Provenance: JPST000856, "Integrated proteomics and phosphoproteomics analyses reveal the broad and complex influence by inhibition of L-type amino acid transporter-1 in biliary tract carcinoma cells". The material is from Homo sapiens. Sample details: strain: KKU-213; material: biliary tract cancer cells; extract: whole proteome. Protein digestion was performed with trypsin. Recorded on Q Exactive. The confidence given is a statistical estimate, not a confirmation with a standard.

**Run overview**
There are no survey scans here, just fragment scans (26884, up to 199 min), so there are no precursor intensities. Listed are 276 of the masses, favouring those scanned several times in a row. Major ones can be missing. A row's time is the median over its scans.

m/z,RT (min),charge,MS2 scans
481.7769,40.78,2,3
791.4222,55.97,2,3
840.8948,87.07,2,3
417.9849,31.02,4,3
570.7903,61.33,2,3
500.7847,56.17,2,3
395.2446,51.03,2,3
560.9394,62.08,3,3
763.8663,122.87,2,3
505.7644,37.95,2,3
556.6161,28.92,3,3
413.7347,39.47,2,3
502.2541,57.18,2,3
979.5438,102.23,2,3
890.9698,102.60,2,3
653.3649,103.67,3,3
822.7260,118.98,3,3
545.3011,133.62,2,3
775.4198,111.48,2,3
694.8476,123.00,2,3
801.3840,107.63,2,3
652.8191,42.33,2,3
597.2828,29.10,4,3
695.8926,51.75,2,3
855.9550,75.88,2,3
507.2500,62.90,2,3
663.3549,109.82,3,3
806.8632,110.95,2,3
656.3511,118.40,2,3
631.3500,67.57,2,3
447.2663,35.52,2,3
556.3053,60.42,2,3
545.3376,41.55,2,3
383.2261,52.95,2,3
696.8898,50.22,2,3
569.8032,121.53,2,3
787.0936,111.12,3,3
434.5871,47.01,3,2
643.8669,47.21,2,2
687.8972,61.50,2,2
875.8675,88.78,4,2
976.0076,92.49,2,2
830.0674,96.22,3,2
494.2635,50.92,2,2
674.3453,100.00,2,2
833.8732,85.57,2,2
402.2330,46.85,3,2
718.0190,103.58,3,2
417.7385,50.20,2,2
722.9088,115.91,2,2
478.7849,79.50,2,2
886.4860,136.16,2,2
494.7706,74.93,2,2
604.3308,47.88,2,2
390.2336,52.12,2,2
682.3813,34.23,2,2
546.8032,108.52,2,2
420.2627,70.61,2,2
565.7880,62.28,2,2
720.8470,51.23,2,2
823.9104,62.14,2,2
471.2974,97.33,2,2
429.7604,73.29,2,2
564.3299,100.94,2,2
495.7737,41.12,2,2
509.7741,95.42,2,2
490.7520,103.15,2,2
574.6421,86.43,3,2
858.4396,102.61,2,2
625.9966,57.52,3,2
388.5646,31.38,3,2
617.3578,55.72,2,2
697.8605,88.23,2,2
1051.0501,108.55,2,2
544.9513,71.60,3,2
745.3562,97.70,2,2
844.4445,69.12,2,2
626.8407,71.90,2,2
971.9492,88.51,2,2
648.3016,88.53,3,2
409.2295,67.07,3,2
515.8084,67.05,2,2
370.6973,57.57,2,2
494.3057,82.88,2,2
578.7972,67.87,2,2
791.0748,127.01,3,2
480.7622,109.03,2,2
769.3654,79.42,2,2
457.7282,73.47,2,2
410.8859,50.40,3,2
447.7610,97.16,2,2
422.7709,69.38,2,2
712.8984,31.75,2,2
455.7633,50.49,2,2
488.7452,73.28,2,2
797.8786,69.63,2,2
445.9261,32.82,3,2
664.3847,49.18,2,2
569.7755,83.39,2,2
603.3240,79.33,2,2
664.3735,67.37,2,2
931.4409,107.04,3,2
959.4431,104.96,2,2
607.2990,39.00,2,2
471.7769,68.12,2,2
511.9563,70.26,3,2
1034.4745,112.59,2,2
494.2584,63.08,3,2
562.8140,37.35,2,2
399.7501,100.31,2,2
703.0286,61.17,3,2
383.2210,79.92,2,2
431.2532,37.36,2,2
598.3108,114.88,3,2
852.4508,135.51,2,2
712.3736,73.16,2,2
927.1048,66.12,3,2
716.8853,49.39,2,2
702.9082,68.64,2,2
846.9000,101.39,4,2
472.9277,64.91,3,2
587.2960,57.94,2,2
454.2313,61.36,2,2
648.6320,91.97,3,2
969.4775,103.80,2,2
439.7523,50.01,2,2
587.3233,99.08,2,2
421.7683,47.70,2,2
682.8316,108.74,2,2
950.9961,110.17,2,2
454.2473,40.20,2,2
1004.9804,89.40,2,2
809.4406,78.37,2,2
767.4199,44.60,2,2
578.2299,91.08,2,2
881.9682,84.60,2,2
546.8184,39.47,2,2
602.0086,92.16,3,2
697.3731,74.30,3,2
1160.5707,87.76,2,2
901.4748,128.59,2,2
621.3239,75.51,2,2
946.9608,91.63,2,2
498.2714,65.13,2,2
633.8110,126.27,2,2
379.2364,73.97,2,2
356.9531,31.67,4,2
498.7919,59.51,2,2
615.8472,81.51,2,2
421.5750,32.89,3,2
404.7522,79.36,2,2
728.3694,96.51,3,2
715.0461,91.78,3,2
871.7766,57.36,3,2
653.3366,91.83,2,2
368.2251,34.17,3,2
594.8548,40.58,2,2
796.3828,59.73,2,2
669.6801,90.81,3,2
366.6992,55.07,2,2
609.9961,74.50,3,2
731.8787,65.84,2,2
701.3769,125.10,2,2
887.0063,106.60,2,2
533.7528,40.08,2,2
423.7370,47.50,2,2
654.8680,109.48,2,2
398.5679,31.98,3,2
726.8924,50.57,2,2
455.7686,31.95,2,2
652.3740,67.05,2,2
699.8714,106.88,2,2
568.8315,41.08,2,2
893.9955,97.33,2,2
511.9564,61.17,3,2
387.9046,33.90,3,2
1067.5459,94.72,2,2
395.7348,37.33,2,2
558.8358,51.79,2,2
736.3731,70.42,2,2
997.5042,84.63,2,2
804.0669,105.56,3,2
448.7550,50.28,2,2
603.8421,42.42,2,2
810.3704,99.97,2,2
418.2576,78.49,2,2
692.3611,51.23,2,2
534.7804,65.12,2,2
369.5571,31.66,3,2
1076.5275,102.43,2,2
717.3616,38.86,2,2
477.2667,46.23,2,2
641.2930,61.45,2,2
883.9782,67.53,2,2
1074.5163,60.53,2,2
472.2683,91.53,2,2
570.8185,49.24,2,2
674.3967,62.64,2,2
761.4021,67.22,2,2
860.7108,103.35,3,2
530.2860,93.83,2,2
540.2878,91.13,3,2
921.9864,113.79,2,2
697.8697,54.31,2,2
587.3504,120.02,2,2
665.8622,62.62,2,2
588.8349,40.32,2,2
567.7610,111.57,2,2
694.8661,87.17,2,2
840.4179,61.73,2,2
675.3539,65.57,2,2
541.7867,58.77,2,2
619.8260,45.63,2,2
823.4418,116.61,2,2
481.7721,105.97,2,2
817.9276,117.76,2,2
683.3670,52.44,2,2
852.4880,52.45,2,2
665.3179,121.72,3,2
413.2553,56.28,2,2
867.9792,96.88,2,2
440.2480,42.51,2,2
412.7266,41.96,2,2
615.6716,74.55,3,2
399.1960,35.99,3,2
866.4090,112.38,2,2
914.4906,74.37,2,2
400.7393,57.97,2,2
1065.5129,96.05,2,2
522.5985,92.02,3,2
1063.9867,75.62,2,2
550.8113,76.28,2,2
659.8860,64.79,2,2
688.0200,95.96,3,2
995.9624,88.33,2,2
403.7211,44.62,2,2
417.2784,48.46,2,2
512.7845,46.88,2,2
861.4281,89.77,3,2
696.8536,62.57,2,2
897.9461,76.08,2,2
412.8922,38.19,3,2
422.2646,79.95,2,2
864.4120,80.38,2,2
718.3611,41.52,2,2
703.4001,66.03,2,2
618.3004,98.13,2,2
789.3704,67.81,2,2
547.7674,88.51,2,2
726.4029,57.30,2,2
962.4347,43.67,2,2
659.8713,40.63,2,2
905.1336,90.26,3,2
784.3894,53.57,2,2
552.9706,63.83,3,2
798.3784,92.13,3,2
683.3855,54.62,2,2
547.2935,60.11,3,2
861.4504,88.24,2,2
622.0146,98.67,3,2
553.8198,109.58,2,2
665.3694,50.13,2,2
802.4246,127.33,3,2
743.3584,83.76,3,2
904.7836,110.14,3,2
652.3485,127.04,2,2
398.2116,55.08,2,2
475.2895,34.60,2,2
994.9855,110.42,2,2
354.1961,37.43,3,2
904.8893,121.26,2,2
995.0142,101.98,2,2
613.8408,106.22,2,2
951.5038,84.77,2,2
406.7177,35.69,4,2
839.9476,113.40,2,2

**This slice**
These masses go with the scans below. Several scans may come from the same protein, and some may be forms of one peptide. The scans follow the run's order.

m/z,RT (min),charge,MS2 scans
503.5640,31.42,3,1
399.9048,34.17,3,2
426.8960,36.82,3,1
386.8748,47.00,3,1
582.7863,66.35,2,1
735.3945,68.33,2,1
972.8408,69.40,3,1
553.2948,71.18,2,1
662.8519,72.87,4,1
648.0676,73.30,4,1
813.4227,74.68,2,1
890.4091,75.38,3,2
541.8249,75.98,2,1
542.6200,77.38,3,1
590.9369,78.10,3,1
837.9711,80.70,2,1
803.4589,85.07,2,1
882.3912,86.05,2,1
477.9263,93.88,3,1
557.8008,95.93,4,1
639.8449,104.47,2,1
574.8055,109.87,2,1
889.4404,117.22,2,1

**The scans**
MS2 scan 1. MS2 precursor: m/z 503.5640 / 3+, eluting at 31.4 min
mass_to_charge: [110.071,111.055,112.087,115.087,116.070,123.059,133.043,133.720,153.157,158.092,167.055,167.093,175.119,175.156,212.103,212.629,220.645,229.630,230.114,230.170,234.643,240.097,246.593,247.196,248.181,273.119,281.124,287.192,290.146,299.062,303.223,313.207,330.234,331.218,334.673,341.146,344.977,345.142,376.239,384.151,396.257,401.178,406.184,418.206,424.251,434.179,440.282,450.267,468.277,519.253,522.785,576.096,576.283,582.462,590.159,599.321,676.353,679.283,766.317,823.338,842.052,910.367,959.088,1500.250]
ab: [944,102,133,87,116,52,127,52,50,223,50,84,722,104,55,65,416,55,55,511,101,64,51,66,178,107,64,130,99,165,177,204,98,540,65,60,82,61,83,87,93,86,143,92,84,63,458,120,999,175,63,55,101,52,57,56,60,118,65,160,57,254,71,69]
Peptide matches:
- (tmt)-THMSGSC(cam)TQDR	99%
Protein: Zinc finger CCHC domain-containing protein 3 (ZCCHC3, Q9NUD5)
Fragment ions:
imm(H): 110.071
imm(R-NH3): 112.087
imm(C(cam)): 133.043
y1-NH3: 158.092
y1: 175.119
internal TQ-H2O: 212.103
internal TQ: 230.114
cleaved tag: 230.170
b2++: 234.643
y2-NH3: 273.119
y2: 290.146
a1: 303.223
b1: 331.218
b4-H2O++: 334.673
internal TQD: 345.142
y3-NH3: 401.178
y3: 418.206
a2: 440.282
b2-H2O: 450.267
b2: 468.277
y4: 519.253
b3: 599.321
y5: 679.283
y6: 766.317
y7: 823.338
y8: 910.367

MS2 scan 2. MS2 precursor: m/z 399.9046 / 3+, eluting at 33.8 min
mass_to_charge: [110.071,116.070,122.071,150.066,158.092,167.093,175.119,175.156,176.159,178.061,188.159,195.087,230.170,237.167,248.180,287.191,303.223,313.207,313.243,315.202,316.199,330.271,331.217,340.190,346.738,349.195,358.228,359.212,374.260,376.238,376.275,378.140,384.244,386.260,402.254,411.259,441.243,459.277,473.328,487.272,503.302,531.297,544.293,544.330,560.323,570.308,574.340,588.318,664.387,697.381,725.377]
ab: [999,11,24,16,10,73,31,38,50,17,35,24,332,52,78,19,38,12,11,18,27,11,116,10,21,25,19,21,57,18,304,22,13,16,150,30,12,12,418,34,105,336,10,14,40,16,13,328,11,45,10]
Peptide matches:
- (tmt)-TAEGHPK(tmt)	99%
Protein: RNA-binding protein 34 (RBM34, P42696)
Fragment ions:
imm(H): 110.071
internal GH-CO: 167.093
internal GH: 195.087
cleaved tag: 230.170
y2++: 237.167
a1: 303.223
b1: 331.217
a2: 374.260
y1: 376.275
b2-H2O: 384.244
b2: 402.254
y2: 473.328
a3: 503.302
b3: 531.297
a4: 560.323
b4-H2O: 570.308
b4: 588.318
a5: 697.381
b5: 725.377

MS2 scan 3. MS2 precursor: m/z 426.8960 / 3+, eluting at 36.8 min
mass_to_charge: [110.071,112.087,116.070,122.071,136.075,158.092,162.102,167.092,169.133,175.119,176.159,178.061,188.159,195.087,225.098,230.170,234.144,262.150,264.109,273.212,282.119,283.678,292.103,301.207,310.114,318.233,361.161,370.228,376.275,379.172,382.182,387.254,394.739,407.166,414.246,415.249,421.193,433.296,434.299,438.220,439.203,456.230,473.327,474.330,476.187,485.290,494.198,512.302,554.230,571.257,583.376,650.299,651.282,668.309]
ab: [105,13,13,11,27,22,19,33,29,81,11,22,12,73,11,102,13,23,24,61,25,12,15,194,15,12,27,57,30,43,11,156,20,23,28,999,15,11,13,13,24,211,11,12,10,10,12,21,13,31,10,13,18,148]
Peptide matches:
- (tmt)-ANPVPDGHSR	99%
Protein: Endothelin-converting enzyme 1 (ECE1, P42892)
Fragment ions:
imm(H): 110.071
imm(R-NH3): 112.087
y1-NH3: 158.092
internal GH-CO: 167.092
y1: 175.119
internal GH: 195.087
internal HS: 225.098
cleaved tag: 230.170
y2: 262.150
internal GHS-H2O: 264.109
a1: 273.212
internal GHS: 282.119
b1: 301.207
internal DGH: 310.114
y3-NH3: 382.182
a2: 387.254
internal PDGH: 407.166
b2: 415.249
y4-H2O: 438.220
y4-NH3: 439.203
y4: 456.230
internal PDGHS: 494.198
b3: 512.302
y5-NH3: 554.230
y5: 571.257
y6-H2O: 650.299
y6-NH3: 651.282
y6: 668.309

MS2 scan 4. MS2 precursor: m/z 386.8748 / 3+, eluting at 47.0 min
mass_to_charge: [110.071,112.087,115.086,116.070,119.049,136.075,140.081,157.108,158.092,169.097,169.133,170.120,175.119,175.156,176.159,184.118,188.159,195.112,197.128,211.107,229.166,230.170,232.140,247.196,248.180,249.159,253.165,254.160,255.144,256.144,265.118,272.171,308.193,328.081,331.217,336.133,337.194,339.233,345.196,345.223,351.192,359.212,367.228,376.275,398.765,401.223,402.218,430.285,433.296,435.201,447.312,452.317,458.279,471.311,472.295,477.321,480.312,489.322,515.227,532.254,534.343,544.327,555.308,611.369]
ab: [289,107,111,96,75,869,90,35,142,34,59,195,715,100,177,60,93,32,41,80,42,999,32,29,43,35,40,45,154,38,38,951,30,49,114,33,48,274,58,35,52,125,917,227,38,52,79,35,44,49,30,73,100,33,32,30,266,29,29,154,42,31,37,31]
Peptide matches:
- (tmt)-HLYEDPR	70%
Protein: Endoribonuclease Dicer (DICER1, Q9UPY3), if the peptide is right
Fragment ions:
imm(H): 110.071
imm(R-NH3): 112.087
imm(Y): 136.075
y1-H2O: 157.108
y1-NH3: 158.092
y1: 175.119
b1++: 184.118
cleaved tag: 230.170
y2-H2O: 254.160
y2-NH3: 255.144
y2: 272.171
a1: 339.233
b1: 367.228
a2: 452.317
b2: 480.312

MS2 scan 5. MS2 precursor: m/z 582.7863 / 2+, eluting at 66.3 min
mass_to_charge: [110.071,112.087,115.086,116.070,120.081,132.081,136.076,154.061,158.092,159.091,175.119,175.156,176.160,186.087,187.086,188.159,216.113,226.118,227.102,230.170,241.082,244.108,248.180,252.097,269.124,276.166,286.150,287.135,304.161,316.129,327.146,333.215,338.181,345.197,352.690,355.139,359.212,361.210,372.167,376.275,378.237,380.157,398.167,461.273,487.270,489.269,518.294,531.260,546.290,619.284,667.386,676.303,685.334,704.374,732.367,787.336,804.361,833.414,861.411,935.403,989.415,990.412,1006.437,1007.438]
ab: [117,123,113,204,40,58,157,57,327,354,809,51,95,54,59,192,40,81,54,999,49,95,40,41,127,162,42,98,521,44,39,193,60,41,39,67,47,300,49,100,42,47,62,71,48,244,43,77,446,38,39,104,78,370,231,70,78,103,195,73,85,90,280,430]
Peptide matches:
- (tmt)-MQGWEER	99%
Protein: Ribosomal RNA processing protein 1 homolog A (RRP1, P56182)
Fragment ions:
imm(R-NH3): 112.087
y1-NH3: 158.092
imm(W): 159.091
y1: 175.119
internal QG: 186.087
internal GW-CO: 216.113
cleaved tag: 230.170
internal GW: 244.108
y2-H2O: 286.150
y2-NH3: 287.135
y2: 304.161
internal WE: 316.129
a1: 333.215
b1: 361.210
internal QGW: 372.167
a2: 461.273
b2: 489.269
a3: 518.294
b3: 546.290
y4: 619.284
y5: 676.303
a4: 704.374
b4: 732.367
y6-NH3: 787.336
y6: 804.361
a5: 833.414
b5: 861.411

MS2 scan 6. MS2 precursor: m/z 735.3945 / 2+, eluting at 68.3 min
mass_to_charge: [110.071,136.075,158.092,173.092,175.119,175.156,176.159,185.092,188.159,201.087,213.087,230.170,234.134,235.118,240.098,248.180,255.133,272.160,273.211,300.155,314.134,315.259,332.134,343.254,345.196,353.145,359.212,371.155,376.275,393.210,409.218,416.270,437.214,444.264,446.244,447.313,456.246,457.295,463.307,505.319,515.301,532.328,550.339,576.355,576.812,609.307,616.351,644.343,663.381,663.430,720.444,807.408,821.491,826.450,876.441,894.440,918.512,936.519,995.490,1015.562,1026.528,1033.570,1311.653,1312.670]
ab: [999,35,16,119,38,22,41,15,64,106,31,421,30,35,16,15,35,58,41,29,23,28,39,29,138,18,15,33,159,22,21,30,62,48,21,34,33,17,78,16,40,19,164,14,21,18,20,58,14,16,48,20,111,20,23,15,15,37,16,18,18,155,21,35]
Peptide matches:
- (tmt)-DVAEYSEAK(tmt)	99%
Protein: Solute carrier family 26 member 6 (SLC26A6, Q9BXS9)
Fragment ions:
imm(Y): 136.075
cleaved tag: 230.170
b1: 345.196
y1: 376.275
a2: 416.270
b2: 444.264
y2: 447.313
b3: 515.301
y3: 576.355
a4: 616.351
b4: 644.343
y4: 663.381
b5: 807.408
y5: 826.450
b6: 894.440
y7: 1026.528

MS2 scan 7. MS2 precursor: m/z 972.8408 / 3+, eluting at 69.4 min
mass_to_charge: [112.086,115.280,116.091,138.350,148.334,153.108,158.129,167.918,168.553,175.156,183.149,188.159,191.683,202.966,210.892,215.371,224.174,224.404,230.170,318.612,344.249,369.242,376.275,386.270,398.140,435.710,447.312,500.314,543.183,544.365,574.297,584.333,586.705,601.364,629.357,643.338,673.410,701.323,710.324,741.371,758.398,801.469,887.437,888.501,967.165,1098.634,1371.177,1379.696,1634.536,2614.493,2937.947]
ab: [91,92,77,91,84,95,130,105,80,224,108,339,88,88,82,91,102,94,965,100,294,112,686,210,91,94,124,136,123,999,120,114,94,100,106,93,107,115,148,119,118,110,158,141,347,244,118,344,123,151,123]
Peptide matches:
- (tmt)-RNEEEESTSQIERPLSQEPAK(tmt) isolated at M+1	99%
Protein: RNA-binding protein 34 (RBM34, P42696)
Fragment ions:
imm(R-NH3): 112.086
cleaved tag: 230.170
y1: 376.275
b1: 386.270
b5-NH3++: 435.710
y2: 447.312
b2: 500.314
y3: 544.365
a3: 601.364
b3: 629.357
y4: 673.410
b10-H2O++: 701.323
b10++: 710.324
b4-NH3: 741.371
b4: 758.398
y5: 801.469
b5: 887.437
y6: 888.501
y8: 1098.634

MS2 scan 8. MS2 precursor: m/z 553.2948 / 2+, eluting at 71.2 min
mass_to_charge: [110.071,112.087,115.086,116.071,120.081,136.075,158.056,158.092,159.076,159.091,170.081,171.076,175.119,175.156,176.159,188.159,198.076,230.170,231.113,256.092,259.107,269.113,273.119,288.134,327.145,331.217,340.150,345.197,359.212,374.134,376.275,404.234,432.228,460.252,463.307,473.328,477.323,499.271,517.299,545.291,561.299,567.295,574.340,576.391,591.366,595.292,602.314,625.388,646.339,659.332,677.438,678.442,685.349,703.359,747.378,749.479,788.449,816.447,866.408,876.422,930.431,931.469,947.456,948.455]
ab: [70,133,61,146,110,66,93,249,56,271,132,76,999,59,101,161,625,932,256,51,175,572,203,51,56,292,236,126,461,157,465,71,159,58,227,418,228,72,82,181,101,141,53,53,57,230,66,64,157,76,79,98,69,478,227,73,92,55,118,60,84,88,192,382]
Peptide matches:
- (tmt)-EWTGIDR	99%
Protein: Ribosomal RNA processing protein 1 homolog A (RRP1, P56182)
Fragment ions:
imm(R-NH3): 112.087
y1-NH3: 158.092
imm(W): 159.091
y1: 175.119
cleaved tag: 230.170
y2-NH3: 273.119
a1: 331.217
b1: 359.212
y4: 460.252
a2: 517.299
b2: 545.291
y5: 561.299
b3: 646.339
b4-H2O: 685.349
b4: 703.359
y6: 747.378
a5: 788.449
b5: 816.447
b6: 931.469

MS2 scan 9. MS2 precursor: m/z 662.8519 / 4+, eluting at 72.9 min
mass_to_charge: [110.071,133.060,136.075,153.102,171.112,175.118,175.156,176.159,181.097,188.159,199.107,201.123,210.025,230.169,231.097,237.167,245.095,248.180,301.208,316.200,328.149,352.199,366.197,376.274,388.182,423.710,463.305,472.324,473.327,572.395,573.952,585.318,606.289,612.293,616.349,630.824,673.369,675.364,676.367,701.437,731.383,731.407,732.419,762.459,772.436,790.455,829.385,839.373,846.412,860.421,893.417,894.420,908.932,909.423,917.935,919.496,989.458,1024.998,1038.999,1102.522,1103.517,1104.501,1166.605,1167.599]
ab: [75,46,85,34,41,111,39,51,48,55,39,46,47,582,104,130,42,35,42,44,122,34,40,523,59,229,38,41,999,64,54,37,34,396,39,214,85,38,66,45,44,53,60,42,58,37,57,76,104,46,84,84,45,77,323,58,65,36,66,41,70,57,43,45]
Peptide matches:
- (tmt)-RSEEDEEK(tmt)EEDIEVPK(tmt)	99%
Protein: Endoribonuclease Dicer (DICER1, Q9UPY3)
Fragment ions:
cleaved tag: 230.169
y2++: 237.167
b4++: 366.197
y1: 376.274
b5++: 423.710
y2: 473.327
y3: 572.395
b10+++: 573.952
b3-NH3: 585.318
b11+++: 612.293
internal EEK(tmt): 616.349
y4: 701.437
b4: 731.383
b5-NH3: 829.385
b5: 846.412
b10++: 860.421
b11-H2O++: 908.932
b11-NH3++: 909.423
b11++: 917.935
b13++: 1038.999
b7: 1104.501

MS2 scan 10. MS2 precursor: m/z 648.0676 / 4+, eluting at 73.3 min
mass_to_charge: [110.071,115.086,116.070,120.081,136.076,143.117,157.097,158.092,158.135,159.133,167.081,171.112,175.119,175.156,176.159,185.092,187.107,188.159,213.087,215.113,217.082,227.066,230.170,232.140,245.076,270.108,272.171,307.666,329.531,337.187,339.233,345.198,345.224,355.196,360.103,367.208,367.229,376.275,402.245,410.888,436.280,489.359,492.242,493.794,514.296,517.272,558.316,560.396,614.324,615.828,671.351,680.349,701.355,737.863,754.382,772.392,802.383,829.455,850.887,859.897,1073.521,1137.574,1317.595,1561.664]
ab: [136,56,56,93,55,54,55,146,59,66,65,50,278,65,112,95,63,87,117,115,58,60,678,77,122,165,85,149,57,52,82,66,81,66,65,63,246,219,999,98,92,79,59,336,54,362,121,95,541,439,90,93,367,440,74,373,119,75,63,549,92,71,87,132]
Peptide matches:
- (tmt)-HFK(tmt)DEDEDEDVASPDGLGR	99%
Protein: Zinc finger and BTB domain-containing protein 7A (ZBTB7A, O95365)
Fragment ions:
imm(H): 110.071
imm(F): 120.081
internal VA-CO: 143.117
internal SP-CO: 157.097
y1-NH3: 158.092
internal SP-H2O: 167.081
internal VA: 171.112
y1: 175.119
internal SP: 185.092
internal PD: 213.087
y2-NH3: 215.113
internal DE-CO: 217.082
internal DE-H2O: 227.066
cleaved tag: 230.170
y2: 232.140
internal DE: 245.076
internal PDG: 270.108
y6++: 307.666
b4+++: 329.531
a1: 339.233
y3: 345.224
internal VASP: 355.196
internal DED: 360.103
b1: 367.229
y4: 402.245
b6+++: 410.888
b3++: 436.280
b8+++: 492.242
b4++: 493.794
b2: 514.296
y5: 517.272
b5++: 558.316
y6: 614.324
b6++: 615.828
b7-H2O++: 671.351
b7++: 680.349
y7: 701.355
b8++: 737.863
y8-H2O: 754.382
y8: 772.392
b9++: 802.383
b10-H2O++: 850.887
b10++: 859.897

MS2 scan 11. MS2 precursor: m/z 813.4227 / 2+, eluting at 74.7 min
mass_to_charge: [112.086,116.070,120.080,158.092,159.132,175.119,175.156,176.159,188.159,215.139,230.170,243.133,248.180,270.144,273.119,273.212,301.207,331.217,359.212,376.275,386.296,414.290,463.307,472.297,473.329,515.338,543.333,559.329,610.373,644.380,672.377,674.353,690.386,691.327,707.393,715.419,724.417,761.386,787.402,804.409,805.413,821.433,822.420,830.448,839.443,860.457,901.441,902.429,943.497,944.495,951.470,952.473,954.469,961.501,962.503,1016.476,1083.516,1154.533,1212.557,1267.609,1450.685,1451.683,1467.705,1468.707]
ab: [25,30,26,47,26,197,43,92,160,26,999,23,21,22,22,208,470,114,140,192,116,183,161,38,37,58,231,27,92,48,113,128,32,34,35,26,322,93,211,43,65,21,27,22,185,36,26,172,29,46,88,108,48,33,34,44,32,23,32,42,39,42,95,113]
Peptide matches:
- (tmt)-AIEEN(deam)N(deam)NFSK(tmt)	65%
- (tmt)-ALEEN(deam)N(deam)NFSK(tmt)	35%
The sequence fits with Ile and with Leu.
Protein: Stathmin (STMN1, P16949) (or a close relative)
Fragment ions for the leading candidate:
imm(F): 120.080
internal IE-CO: 215.139
cleaved tag: 230.170
internal IE: 243.133
a1: 273.212
b1: 301.207
y1: 376.275
a2: 386.296
b2: 414.290
y2: 463.307
a3: 515.338
b3: 543.333
y3: 610.373
a4: 644.380
b4: 672.377
y4-NH3: 707.393
y4: 724.417
b5: 787.402
y5-H2O: 821.433
y5-NH3: 822.420
y5: 839.443
b6: 902.429
y6: 954.469
b7: 1016.476
y7: 1083.516
y8: 1212.557

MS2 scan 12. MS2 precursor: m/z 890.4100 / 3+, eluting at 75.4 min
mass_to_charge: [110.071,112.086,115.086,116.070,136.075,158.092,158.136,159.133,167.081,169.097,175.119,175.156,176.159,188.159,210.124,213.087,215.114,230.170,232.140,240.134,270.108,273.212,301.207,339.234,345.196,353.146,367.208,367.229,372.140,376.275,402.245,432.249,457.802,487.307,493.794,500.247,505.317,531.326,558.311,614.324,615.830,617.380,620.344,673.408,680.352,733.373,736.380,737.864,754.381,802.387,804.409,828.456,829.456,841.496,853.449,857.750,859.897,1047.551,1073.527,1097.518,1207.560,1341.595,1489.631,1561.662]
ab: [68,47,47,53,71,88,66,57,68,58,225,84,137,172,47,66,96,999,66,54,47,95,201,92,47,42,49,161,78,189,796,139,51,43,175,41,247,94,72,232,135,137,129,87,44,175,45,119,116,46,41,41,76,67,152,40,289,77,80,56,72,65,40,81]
Against scan 10, this peptide measures about 79.97 Da heavier. The peaks in common include that scan's b7++, b8++, b9++, b10++, y1, y2, y4 and y6.
Peptide matches:
- (tmt)-HFK(tmt)DEDEDEDVAS(ph)PDGLGR	99%
Protein: Zinc finger and BTB domain-containing protein 7A (ZBTB7A, O95365)
Fragment ions:
imm(H): 110.071
imm(R-NH3): 112.086
y1-NH3: 158.092
y1: 175.119
internal PD: 213.087
y2-NH3: 215.114
cleaved tag: 230.170
y2: 232.140
internal PDG: 270.108
a1: 339.234
b1: 367.229
y4: 402.245
b4++: 493.794
y5-NH3: 500.247
b5++: 558.311
y6: 614.324
b6++: 615.830
b7++: 680.352
b8++: 737.864
y8-H3PO4: 754.381
b9++: 802.387
y9-H3PO4: 853.449
precursor-H3PO4+++: 857.750
b10++: 859.897
y11-H3PO4: 1097.518
y13-H3PO4: 1341.595

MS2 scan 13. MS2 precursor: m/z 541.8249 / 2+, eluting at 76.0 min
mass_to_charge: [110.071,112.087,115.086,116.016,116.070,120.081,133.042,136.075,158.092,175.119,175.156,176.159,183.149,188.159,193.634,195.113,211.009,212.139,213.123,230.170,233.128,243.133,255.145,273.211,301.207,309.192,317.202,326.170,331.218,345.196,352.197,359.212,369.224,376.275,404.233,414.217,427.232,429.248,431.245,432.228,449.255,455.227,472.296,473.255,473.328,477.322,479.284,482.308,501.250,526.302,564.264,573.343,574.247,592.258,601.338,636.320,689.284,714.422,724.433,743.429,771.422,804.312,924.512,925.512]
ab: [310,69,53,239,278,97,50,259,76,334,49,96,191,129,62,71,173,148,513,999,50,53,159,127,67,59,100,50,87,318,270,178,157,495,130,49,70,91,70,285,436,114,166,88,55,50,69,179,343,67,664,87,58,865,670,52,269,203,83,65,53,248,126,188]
Peptide matches:
- (tmt)-ELEIPPR	99%
Protein: Ladinin-1 (LAD1, O00515)
Fragment ions:
imm(R-NH3): 112.087
y1-NH3: 158.092
y1: 175.119
cleaved tag: 230.170
y2-NH3: 255.145
a1: 331.218
y3-NH3: 352.197
b1: 359.212
y3: 369.224
b2: 472.296
y4: 482.308
a3: 573.343
b3: 601.338
b4: 714.422
y6: 724.433

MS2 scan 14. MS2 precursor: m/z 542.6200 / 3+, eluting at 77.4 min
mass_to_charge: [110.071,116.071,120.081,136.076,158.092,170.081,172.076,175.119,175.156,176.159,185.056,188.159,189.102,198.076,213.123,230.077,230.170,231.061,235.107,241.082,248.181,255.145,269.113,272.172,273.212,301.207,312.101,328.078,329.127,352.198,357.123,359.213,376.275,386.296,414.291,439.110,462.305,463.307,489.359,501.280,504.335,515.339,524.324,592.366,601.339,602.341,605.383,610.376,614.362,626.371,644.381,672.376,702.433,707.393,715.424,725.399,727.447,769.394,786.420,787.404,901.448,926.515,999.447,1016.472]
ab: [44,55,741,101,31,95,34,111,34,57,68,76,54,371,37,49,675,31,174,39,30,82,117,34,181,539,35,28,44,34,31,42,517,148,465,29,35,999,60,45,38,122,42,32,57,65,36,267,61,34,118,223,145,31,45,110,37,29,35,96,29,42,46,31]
Peptide matches:
- (tmt)-AIEEN(deam)NN(deam)FSK(tmt)	55%
- (tmt)-ALEEN(deam)NN(deam)FSK(tmt)	30%
- (tmt)-AIEENN(deam)N(deam)FSK(tmt)	15%
Protein: Stathmin (STMN1, P16949) (or a close relative)
Fragment ions for the leading candidate:
imm(F): 120.081
internal N(deam)N: 230.077
cleaved tag: 230.170
internal FS: 235.107
a1: 273.212
b1: 301.207
y1: 376.275
a2: 386.296
b2: 414.291
y2: 463.307
a3: 515.339
y3-H2O: 592.366
y3: 610.376
a4: 644.381
b4: 672.376
y4-H2O: 707.393
y4: 725.399
b5-H2O: 769.394
b5: 787.404
b6: 901.448
b7-NH3: 999.447
b7: 1016.472

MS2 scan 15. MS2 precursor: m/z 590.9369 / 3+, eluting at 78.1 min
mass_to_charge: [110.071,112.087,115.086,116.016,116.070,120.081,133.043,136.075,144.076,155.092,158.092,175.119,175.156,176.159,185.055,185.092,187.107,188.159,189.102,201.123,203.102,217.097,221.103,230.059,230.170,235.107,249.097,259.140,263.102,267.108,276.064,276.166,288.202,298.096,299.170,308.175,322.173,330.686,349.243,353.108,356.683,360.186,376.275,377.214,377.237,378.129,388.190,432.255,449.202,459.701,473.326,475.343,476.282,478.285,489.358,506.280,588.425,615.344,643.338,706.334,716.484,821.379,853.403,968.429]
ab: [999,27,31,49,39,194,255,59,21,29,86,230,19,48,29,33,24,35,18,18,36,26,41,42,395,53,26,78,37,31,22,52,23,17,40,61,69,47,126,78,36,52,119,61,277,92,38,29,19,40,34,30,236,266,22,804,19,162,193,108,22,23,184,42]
Peptide matches:
- (tmt)-FEHC(cam)N(deam)FN(deam)DVTTR	99%
Protein: CD59 glycoprotein (CD59, P13987)
Fragment ions:
imm(H): 110.071
imm(R-NH3): 112.087
imm(F): 120.081
imm(C(cam)): 133.043
y1-NH3: 158.092
y1: 175.119
internal TT-H2O: 185.092
internal VT: 201.123
internal TT: 203.102
cleaved tag: 230.170
internal N(deam)F-CO: 235.107
internal EH-H2O: 249.097
y2-NH3: 259.140
internal N(deam)F: 263.102
internal EH: 267.108
internal C(cam)N(deam): 276.064
y2: 276.166
internal HC(cam): 298.096
b3++: 322.173
a1: 349.243
y3-NH3: 360.186
y3: 377.214
b1: 377.237
internal N(deam)FN(deam): 378.129
b5++: 459.701
y4: 476.282
a2: 478.285
b2: 506.280
a3: 615.344
b3: 643.338
y6: 706.334
y7: 853.403
y8: 968.429

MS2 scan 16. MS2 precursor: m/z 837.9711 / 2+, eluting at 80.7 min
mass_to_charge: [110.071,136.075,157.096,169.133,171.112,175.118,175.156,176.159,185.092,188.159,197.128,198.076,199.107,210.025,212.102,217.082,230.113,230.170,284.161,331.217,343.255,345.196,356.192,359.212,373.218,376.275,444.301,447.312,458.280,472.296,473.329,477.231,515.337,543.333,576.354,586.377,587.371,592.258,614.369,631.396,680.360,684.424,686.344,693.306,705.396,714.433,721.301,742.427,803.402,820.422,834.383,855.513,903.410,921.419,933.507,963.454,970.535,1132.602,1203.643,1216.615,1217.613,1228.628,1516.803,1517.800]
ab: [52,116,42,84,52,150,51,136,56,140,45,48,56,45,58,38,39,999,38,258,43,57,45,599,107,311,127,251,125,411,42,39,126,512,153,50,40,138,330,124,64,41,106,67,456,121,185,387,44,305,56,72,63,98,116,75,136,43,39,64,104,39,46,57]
Peptide matches:
- (tmt)-ELAAQLN(deam)EEAK(tmt)	99%
Protein: FACT complex subunit SPT16 (SUPT16H, Q9Y5B9)
Fragment ions:
cleaved tag: 230.170
a1: 331.217
b1: 359.212
y1: 376.275
a2: 444.301
y2: 447.312
b2: 472.296
a3: 515.337
b3: 543.333
y3: 576.354
a4: 586.377
b4: 614.369
y4: 705.396
a5: 714.433
b5: 742.427
y5-NH3: 803.402
y5: 820.422
b6: 855.513
y6: 933.507
b7: 970.535
y8: 1132.602
y9: 1203.643
b9: 1228.628

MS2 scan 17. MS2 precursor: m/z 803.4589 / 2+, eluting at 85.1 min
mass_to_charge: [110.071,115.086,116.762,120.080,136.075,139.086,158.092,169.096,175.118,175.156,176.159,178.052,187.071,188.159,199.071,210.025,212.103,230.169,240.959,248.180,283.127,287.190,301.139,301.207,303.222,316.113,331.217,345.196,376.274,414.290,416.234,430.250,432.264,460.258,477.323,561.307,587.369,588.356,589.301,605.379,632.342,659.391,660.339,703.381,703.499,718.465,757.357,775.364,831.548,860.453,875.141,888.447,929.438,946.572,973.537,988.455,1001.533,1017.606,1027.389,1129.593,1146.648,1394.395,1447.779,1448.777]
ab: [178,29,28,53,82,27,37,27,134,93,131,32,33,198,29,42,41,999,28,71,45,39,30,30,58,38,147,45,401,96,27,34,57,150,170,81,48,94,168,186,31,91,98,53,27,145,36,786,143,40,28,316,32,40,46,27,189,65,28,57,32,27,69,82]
Peptide matches:
- (tmt)-TEEADLLQTK(tmt)	99%
Protein: Structural maintenance of chromosomes protein 2 (SMC2, O95347)
Fragment ions:
internal AD: 187.071
cleaved tag: 230.169
a1: 303.222
internal EAD: 316.113
b1: 331.217
y1: 376.274
a2: 432.264
b2: 460.258
y2: 477.323
a3: 561.307
y3-H2O: 587.369
y3-NH3: 588.356
b3: 589.301
y3: 605.379
a4: 632.342
b4: 660.339
y4: 718.465
b5-H2O: 757.357
b5: 775.364
y5: 831.548
a6: 860.453
b6: 888.447
y6: 946.572
a7: 973.537
b7: 1001.533
y7: 1017.606
b8: 1129.593
y8: 1146.648

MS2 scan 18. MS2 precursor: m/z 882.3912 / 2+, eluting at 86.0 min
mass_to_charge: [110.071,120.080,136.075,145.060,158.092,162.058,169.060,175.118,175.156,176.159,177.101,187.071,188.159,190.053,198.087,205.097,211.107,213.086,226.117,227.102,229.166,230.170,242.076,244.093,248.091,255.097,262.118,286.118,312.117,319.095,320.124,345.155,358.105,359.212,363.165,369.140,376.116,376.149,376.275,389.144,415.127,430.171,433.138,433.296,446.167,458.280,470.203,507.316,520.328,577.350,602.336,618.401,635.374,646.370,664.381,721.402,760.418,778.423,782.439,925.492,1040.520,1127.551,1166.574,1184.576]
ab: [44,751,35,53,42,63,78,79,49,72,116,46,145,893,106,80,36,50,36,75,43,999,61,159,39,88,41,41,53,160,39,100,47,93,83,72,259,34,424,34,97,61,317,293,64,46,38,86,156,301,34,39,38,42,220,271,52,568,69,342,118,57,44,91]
Peptide matches:
- (ac)-M(ox)EGGFGSDFGGSGSGK(tmt)	99%
Protein: Mitochondrial import inner membrane translocase subunit Tim13 (TIMM13, Q9Y5L4)
Fragment ions:
imm(F): 120.080
internal GS: 145.060
a1: 162.058
internal EG-H2O: 169.060
internal GF-CO: 177.101
internal EG: 187.071
b1: 190.053
internal GF: 205.097
cleaved tag: 230.170
internal EGG: 244.093
b2-CH4SO: 255.097
internal GGF: 262.118
b3-CH4SO: 312.117
b2: 319.095
internal DFG: 320.124
b3-H2O: 358.105
b4-CH4SO: 369.140
b3: 376.116
y1: 376.275
b4-H2O: 415.127
b4: 433.138
y2: 433.296
y3: 520.328
y4: 577.350
y5-H2O: 646.370
y5: 664.381
y6: 721.402
y7-H2O: 760.418
y7: 778.423
y8: 925.492
y9: 1040.520
y10: 1127.551
y11: 1184.576

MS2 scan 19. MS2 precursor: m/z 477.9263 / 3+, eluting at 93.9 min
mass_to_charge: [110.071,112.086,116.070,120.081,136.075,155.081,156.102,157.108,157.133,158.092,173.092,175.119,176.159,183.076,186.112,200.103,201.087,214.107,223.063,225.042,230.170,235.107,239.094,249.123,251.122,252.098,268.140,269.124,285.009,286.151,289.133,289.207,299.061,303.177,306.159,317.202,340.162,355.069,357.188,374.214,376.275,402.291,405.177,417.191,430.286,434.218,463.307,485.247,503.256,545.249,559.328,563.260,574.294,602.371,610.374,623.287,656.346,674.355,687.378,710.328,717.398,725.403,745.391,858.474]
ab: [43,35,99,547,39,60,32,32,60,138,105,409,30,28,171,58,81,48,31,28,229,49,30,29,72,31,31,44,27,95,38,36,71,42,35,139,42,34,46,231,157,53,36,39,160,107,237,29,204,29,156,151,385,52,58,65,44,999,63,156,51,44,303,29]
Peptide matches:
- (tmt)-SLEDALAEAQR	99%
Protein: Structural maintenance of chromosomes protein 2 (SMC2, O95347)
Fragment ions:
imm(R-NH3): 112.086
y1-H2O: 157.108
y1-NH3: 158.092
internal AE-CO: 173.092
y1: 175.119
internal AE-H2O: 183.076
internal AQ: 200.103
internal AE: 201.087
cleaved tag: 230.170
y2-NH3: 286.151
a1: 289.207
y2: 303.177
b1: 317.202
y3-NH3: 357.188
y3: 374.214
a2: 402.291
b2: 430.286
y4-H2O: 485.247
y4: 503.256
b3: 559.328
y5: 574.294
b4-H2O: 656.346
b4: 674.355
y6: 687.378
a5: 717.398
b5: 745.391
b6: 858.474

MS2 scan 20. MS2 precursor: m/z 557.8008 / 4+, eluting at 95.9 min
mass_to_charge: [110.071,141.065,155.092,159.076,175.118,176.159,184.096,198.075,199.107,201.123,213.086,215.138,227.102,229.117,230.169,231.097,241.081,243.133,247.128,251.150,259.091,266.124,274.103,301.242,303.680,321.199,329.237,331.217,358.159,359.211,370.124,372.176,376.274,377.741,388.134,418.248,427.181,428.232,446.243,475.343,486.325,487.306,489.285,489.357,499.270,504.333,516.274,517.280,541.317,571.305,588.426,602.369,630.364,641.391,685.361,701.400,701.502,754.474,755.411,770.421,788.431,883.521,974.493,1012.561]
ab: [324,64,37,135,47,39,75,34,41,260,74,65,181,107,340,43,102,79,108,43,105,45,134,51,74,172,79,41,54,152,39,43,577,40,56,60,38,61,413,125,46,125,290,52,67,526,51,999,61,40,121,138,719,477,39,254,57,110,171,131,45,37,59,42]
Peptide matches:
- (tmt)-ESALASADLEEEIHQK(tmt)	99%
Protein: RNA-binding protein 34 (RBM34, P42696)
Fragment ions:
imm(H): 110.071
internal SA-H2O: 141.065
internal SA: 159.076
internal DL-CO: 201.123
internal LE-CO: 215.138
internal DL: 229.117
cleaved tag: 230.169
internal EE-CO: 231.097
internal EE-H2O: 241.081
internal LE: 243.133
internal IH: 251.150
internal EE: 259.091
internal HQ: 266.124
internal SAD: 274.103
y3++: 321.199
a1: 331.217
internal DLE: 358.159
b1: 359.211
internal EEE-H2O: 370.124
internal LEE: 372.176
y1: 376.274
y4++: 377.741
internal EEE: 388.134
a2: 418.248
b2-H2O: 428.232
b2: 446.243
y2-H2O: 486.325
y2-NH3: 487.306
a3: 489.285
b3-H2O: 499.270
y2: 504.333
b3: 517.280
y7++: 571.305
a4: 602.369
b4: 630.364
y3: 641.391
y9++: 685.361
b5: 701.400
y4: 754.474
b6-H2O: 770.421
b6: 788.431
y5: 883.521
b8: 974.493
y6: 1012.561

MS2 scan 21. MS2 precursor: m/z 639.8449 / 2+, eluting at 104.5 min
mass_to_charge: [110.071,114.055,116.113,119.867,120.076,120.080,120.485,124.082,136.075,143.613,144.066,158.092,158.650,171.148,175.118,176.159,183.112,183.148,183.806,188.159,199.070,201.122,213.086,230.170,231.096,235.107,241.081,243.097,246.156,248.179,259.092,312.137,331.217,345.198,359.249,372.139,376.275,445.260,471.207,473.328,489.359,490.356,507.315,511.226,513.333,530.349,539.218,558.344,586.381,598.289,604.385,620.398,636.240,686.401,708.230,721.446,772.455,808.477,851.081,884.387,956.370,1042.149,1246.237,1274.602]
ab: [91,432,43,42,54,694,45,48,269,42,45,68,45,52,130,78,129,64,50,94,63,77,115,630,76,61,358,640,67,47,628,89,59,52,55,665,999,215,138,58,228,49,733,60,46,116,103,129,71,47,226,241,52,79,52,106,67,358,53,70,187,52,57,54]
Peptide matches:
- (ac)-AEEVSTLMK(tmt)	99%
Protein: 7-methylguanosine phosphate-specific 5'-nucleotidase (NT5C3B, Q969T7)
Fragment ions:
b1: 114.055
cleaved tag: 230.170
internal EE-CO: 231.096
internal EE-H2O: 241.081
b2: 243.097
internal EE: 259.092
y1-NH3: 359.249
b3: 372.139
y1: 376.275
b4: 471.207
y2: 507.315
y3: 620.398
y4: 721.446
y5: 808.477

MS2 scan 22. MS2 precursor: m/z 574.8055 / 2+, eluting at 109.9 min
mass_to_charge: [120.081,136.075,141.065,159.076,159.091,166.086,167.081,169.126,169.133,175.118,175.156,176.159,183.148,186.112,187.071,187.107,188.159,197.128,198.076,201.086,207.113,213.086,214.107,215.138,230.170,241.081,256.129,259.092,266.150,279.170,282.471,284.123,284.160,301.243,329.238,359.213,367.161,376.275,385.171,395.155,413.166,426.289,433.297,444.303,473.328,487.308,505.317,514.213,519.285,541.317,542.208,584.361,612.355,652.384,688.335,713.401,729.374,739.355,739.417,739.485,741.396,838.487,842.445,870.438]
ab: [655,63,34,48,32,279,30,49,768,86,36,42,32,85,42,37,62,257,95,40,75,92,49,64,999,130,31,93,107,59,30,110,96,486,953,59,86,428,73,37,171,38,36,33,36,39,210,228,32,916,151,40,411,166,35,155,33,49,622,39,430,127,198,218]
Peptide matches:
- (tmt)-VPN(deam)AEEIF	99%
Protein: Threonine--tRNA ligase, mitochondrial (TARS2, Q9BW92)
Fragment ions:
imm(F): 120.081
y1: 166.086
cleaved tag: 230.170
y2: 279.170
internal PN(deam)A: 284.123
a1: 301.243
b1: 329.238
internal PN(deam)AE: 413.166
b2: 426.289
b3: 541.317
internal PN(deam)AEE: 542.208
a4: 584.361
b4: 612.355
a5: 713.401
b5: 741.396
a6: 842.445
b6: 870.438

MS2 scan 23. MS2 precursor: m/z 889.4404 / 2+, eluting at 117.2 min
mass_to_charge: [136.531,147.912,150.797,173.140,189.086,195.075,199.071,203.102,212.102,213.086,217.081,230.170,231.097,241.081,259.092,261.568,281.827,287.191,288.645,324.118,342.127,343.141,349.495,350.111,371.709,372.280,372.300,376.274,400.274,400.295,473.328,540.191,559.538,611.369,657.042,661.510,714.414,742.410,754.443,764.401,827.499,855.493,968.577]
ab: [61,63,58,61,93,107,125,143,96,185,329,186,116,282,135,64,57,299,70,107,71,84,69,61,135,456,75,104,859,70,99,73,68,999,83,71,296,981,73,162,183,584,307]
Peptide matches:
- (tmt)-GIPNMLLSEEETES	80%
Protein: Multifunctional methyltransferase subunit TRM112-like protein (TRMT112, Q9UI30), if the peptide is right
Fragment ions:
internal ET-CO: 203.102
internal PN: 212.102
internal ET-H2O: 213.086
y2-H2O: 217.081
cleaved tag: 230.170
internal ET: 231.097
internal EE-H2O: 241.081
internal EE: 259.092
b1: 287.191
internal PNM: 343.141
a2: 372.280
b2: 400.274
b4: 611.369
a5: 714.414
b5: 742.410
a6: 827.499
b6: 855.493
b7: 968.577

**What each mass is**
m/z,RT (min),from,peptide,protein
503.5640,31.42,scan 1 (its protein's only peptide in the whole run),(tmt)-THMSGSC(cam)TQDR,ZCCHC3 (rests on one peptide)
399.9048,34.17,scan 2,(tmt)-TAEGHPK(tmt),RBM34
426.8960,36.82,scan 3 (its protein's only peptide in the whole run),(tmt)-ANPVPDGHSR,ECE1 (rests on one peptide)
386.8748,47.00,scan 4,(tmt)-HLYEDPR (uncertain),"DICER1, if the peptide is right"
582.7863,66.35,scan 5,(tmt)-MQGWEER,RRP1
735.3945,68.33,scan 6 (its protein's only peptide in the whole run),(tmt)-DVAEYSEAK(tmt),SLC26A6 (rests on one peptide)
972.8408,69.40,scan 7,(tmt)-RNEEEESTSQIERPLSQEPAK(tmt) isolated at M+1,RBM34
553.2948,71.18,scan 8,(tmt)-EWTGIDR,RRP1
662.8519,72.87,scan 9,(tmt)-RSEEDEEK(tmt)EEDIEVPK(tmt),DICER1
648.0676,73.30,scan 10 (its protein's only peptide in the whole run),(tmt)-HFK(tmt)DEDEDEDVASPDGLGR,ZBTB7A (rests on one peptide)
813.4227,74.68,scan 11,(tmt)-AIEEN(deam)N(deam)NFSK(tmt) (I or L uncertain),STMN1 (or a close relative)
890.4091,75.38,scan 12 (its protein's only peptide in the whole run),(tmt)-HFK(tmt)DEDEDEDVAS(ph)PDGLGR,ZBTB7A (rests on one peptide)
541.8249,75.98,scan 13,(tmt)-ELEIPPR,LAD1
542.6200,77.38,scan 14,(tmt)-AIEEN(deam)NN(deam)FSK(tmt) (site uncertain),STMN1 (or a close relative)
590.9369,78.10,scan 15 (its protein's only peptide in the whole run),(tmt)-FEHC(cam)N(deam)FN(deam)DVTTR,CD59 (rests on one peptide)
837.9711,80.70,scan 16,(tmt)-ELAAQLN(deam)EEAK(tmt),SUPT16H
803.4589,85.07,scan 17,(tmt)-TEEADLLQTK(tmt),SMC2
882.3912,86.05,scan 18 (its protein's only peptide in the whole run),(ac)-M(ox)EGGFGSDFGGSGSGK(tmt),TIMM13 (rests on one peptide)
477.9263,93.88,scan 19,(tmt)-SLEDALAEAQR,SMC2
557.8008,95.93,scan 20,(tmt)-ESALASADLEEEIHQK(tmt),RBM34
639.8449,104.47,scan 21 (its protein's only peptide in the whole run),(ac)-AEEVSTLMK(tmt),NT5C3B (rests on one peptide)
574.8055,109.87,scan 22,(tmt)-VPN(deam)AEEIF,TARS2
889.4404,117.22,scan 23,(tmt)-GIPNMLLSEEETES (uncertain),"TRMT112, if the peptide is right"

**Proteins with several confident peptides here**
- Scans 2, 7 and 20: 3 peptides of RNA-binding protein 34 (RBM34, P42696). These scans cover residues 84-104, 123-138 and 393-399 of its 430 residues.
- Scans 5 and 8: 2 peptides of Ribosomal RNA processing protein 1 homolog A (RRP1, P56182). These scans cover residues 106-112 and 135-141 of its 461 residues.
- Scans 17 and 19: 2 peptides of Structural maintenance of chromosomes protein 2 (SMC2, O95347). These scans cover residues 298-308 and 723-732 of its 1197 residues.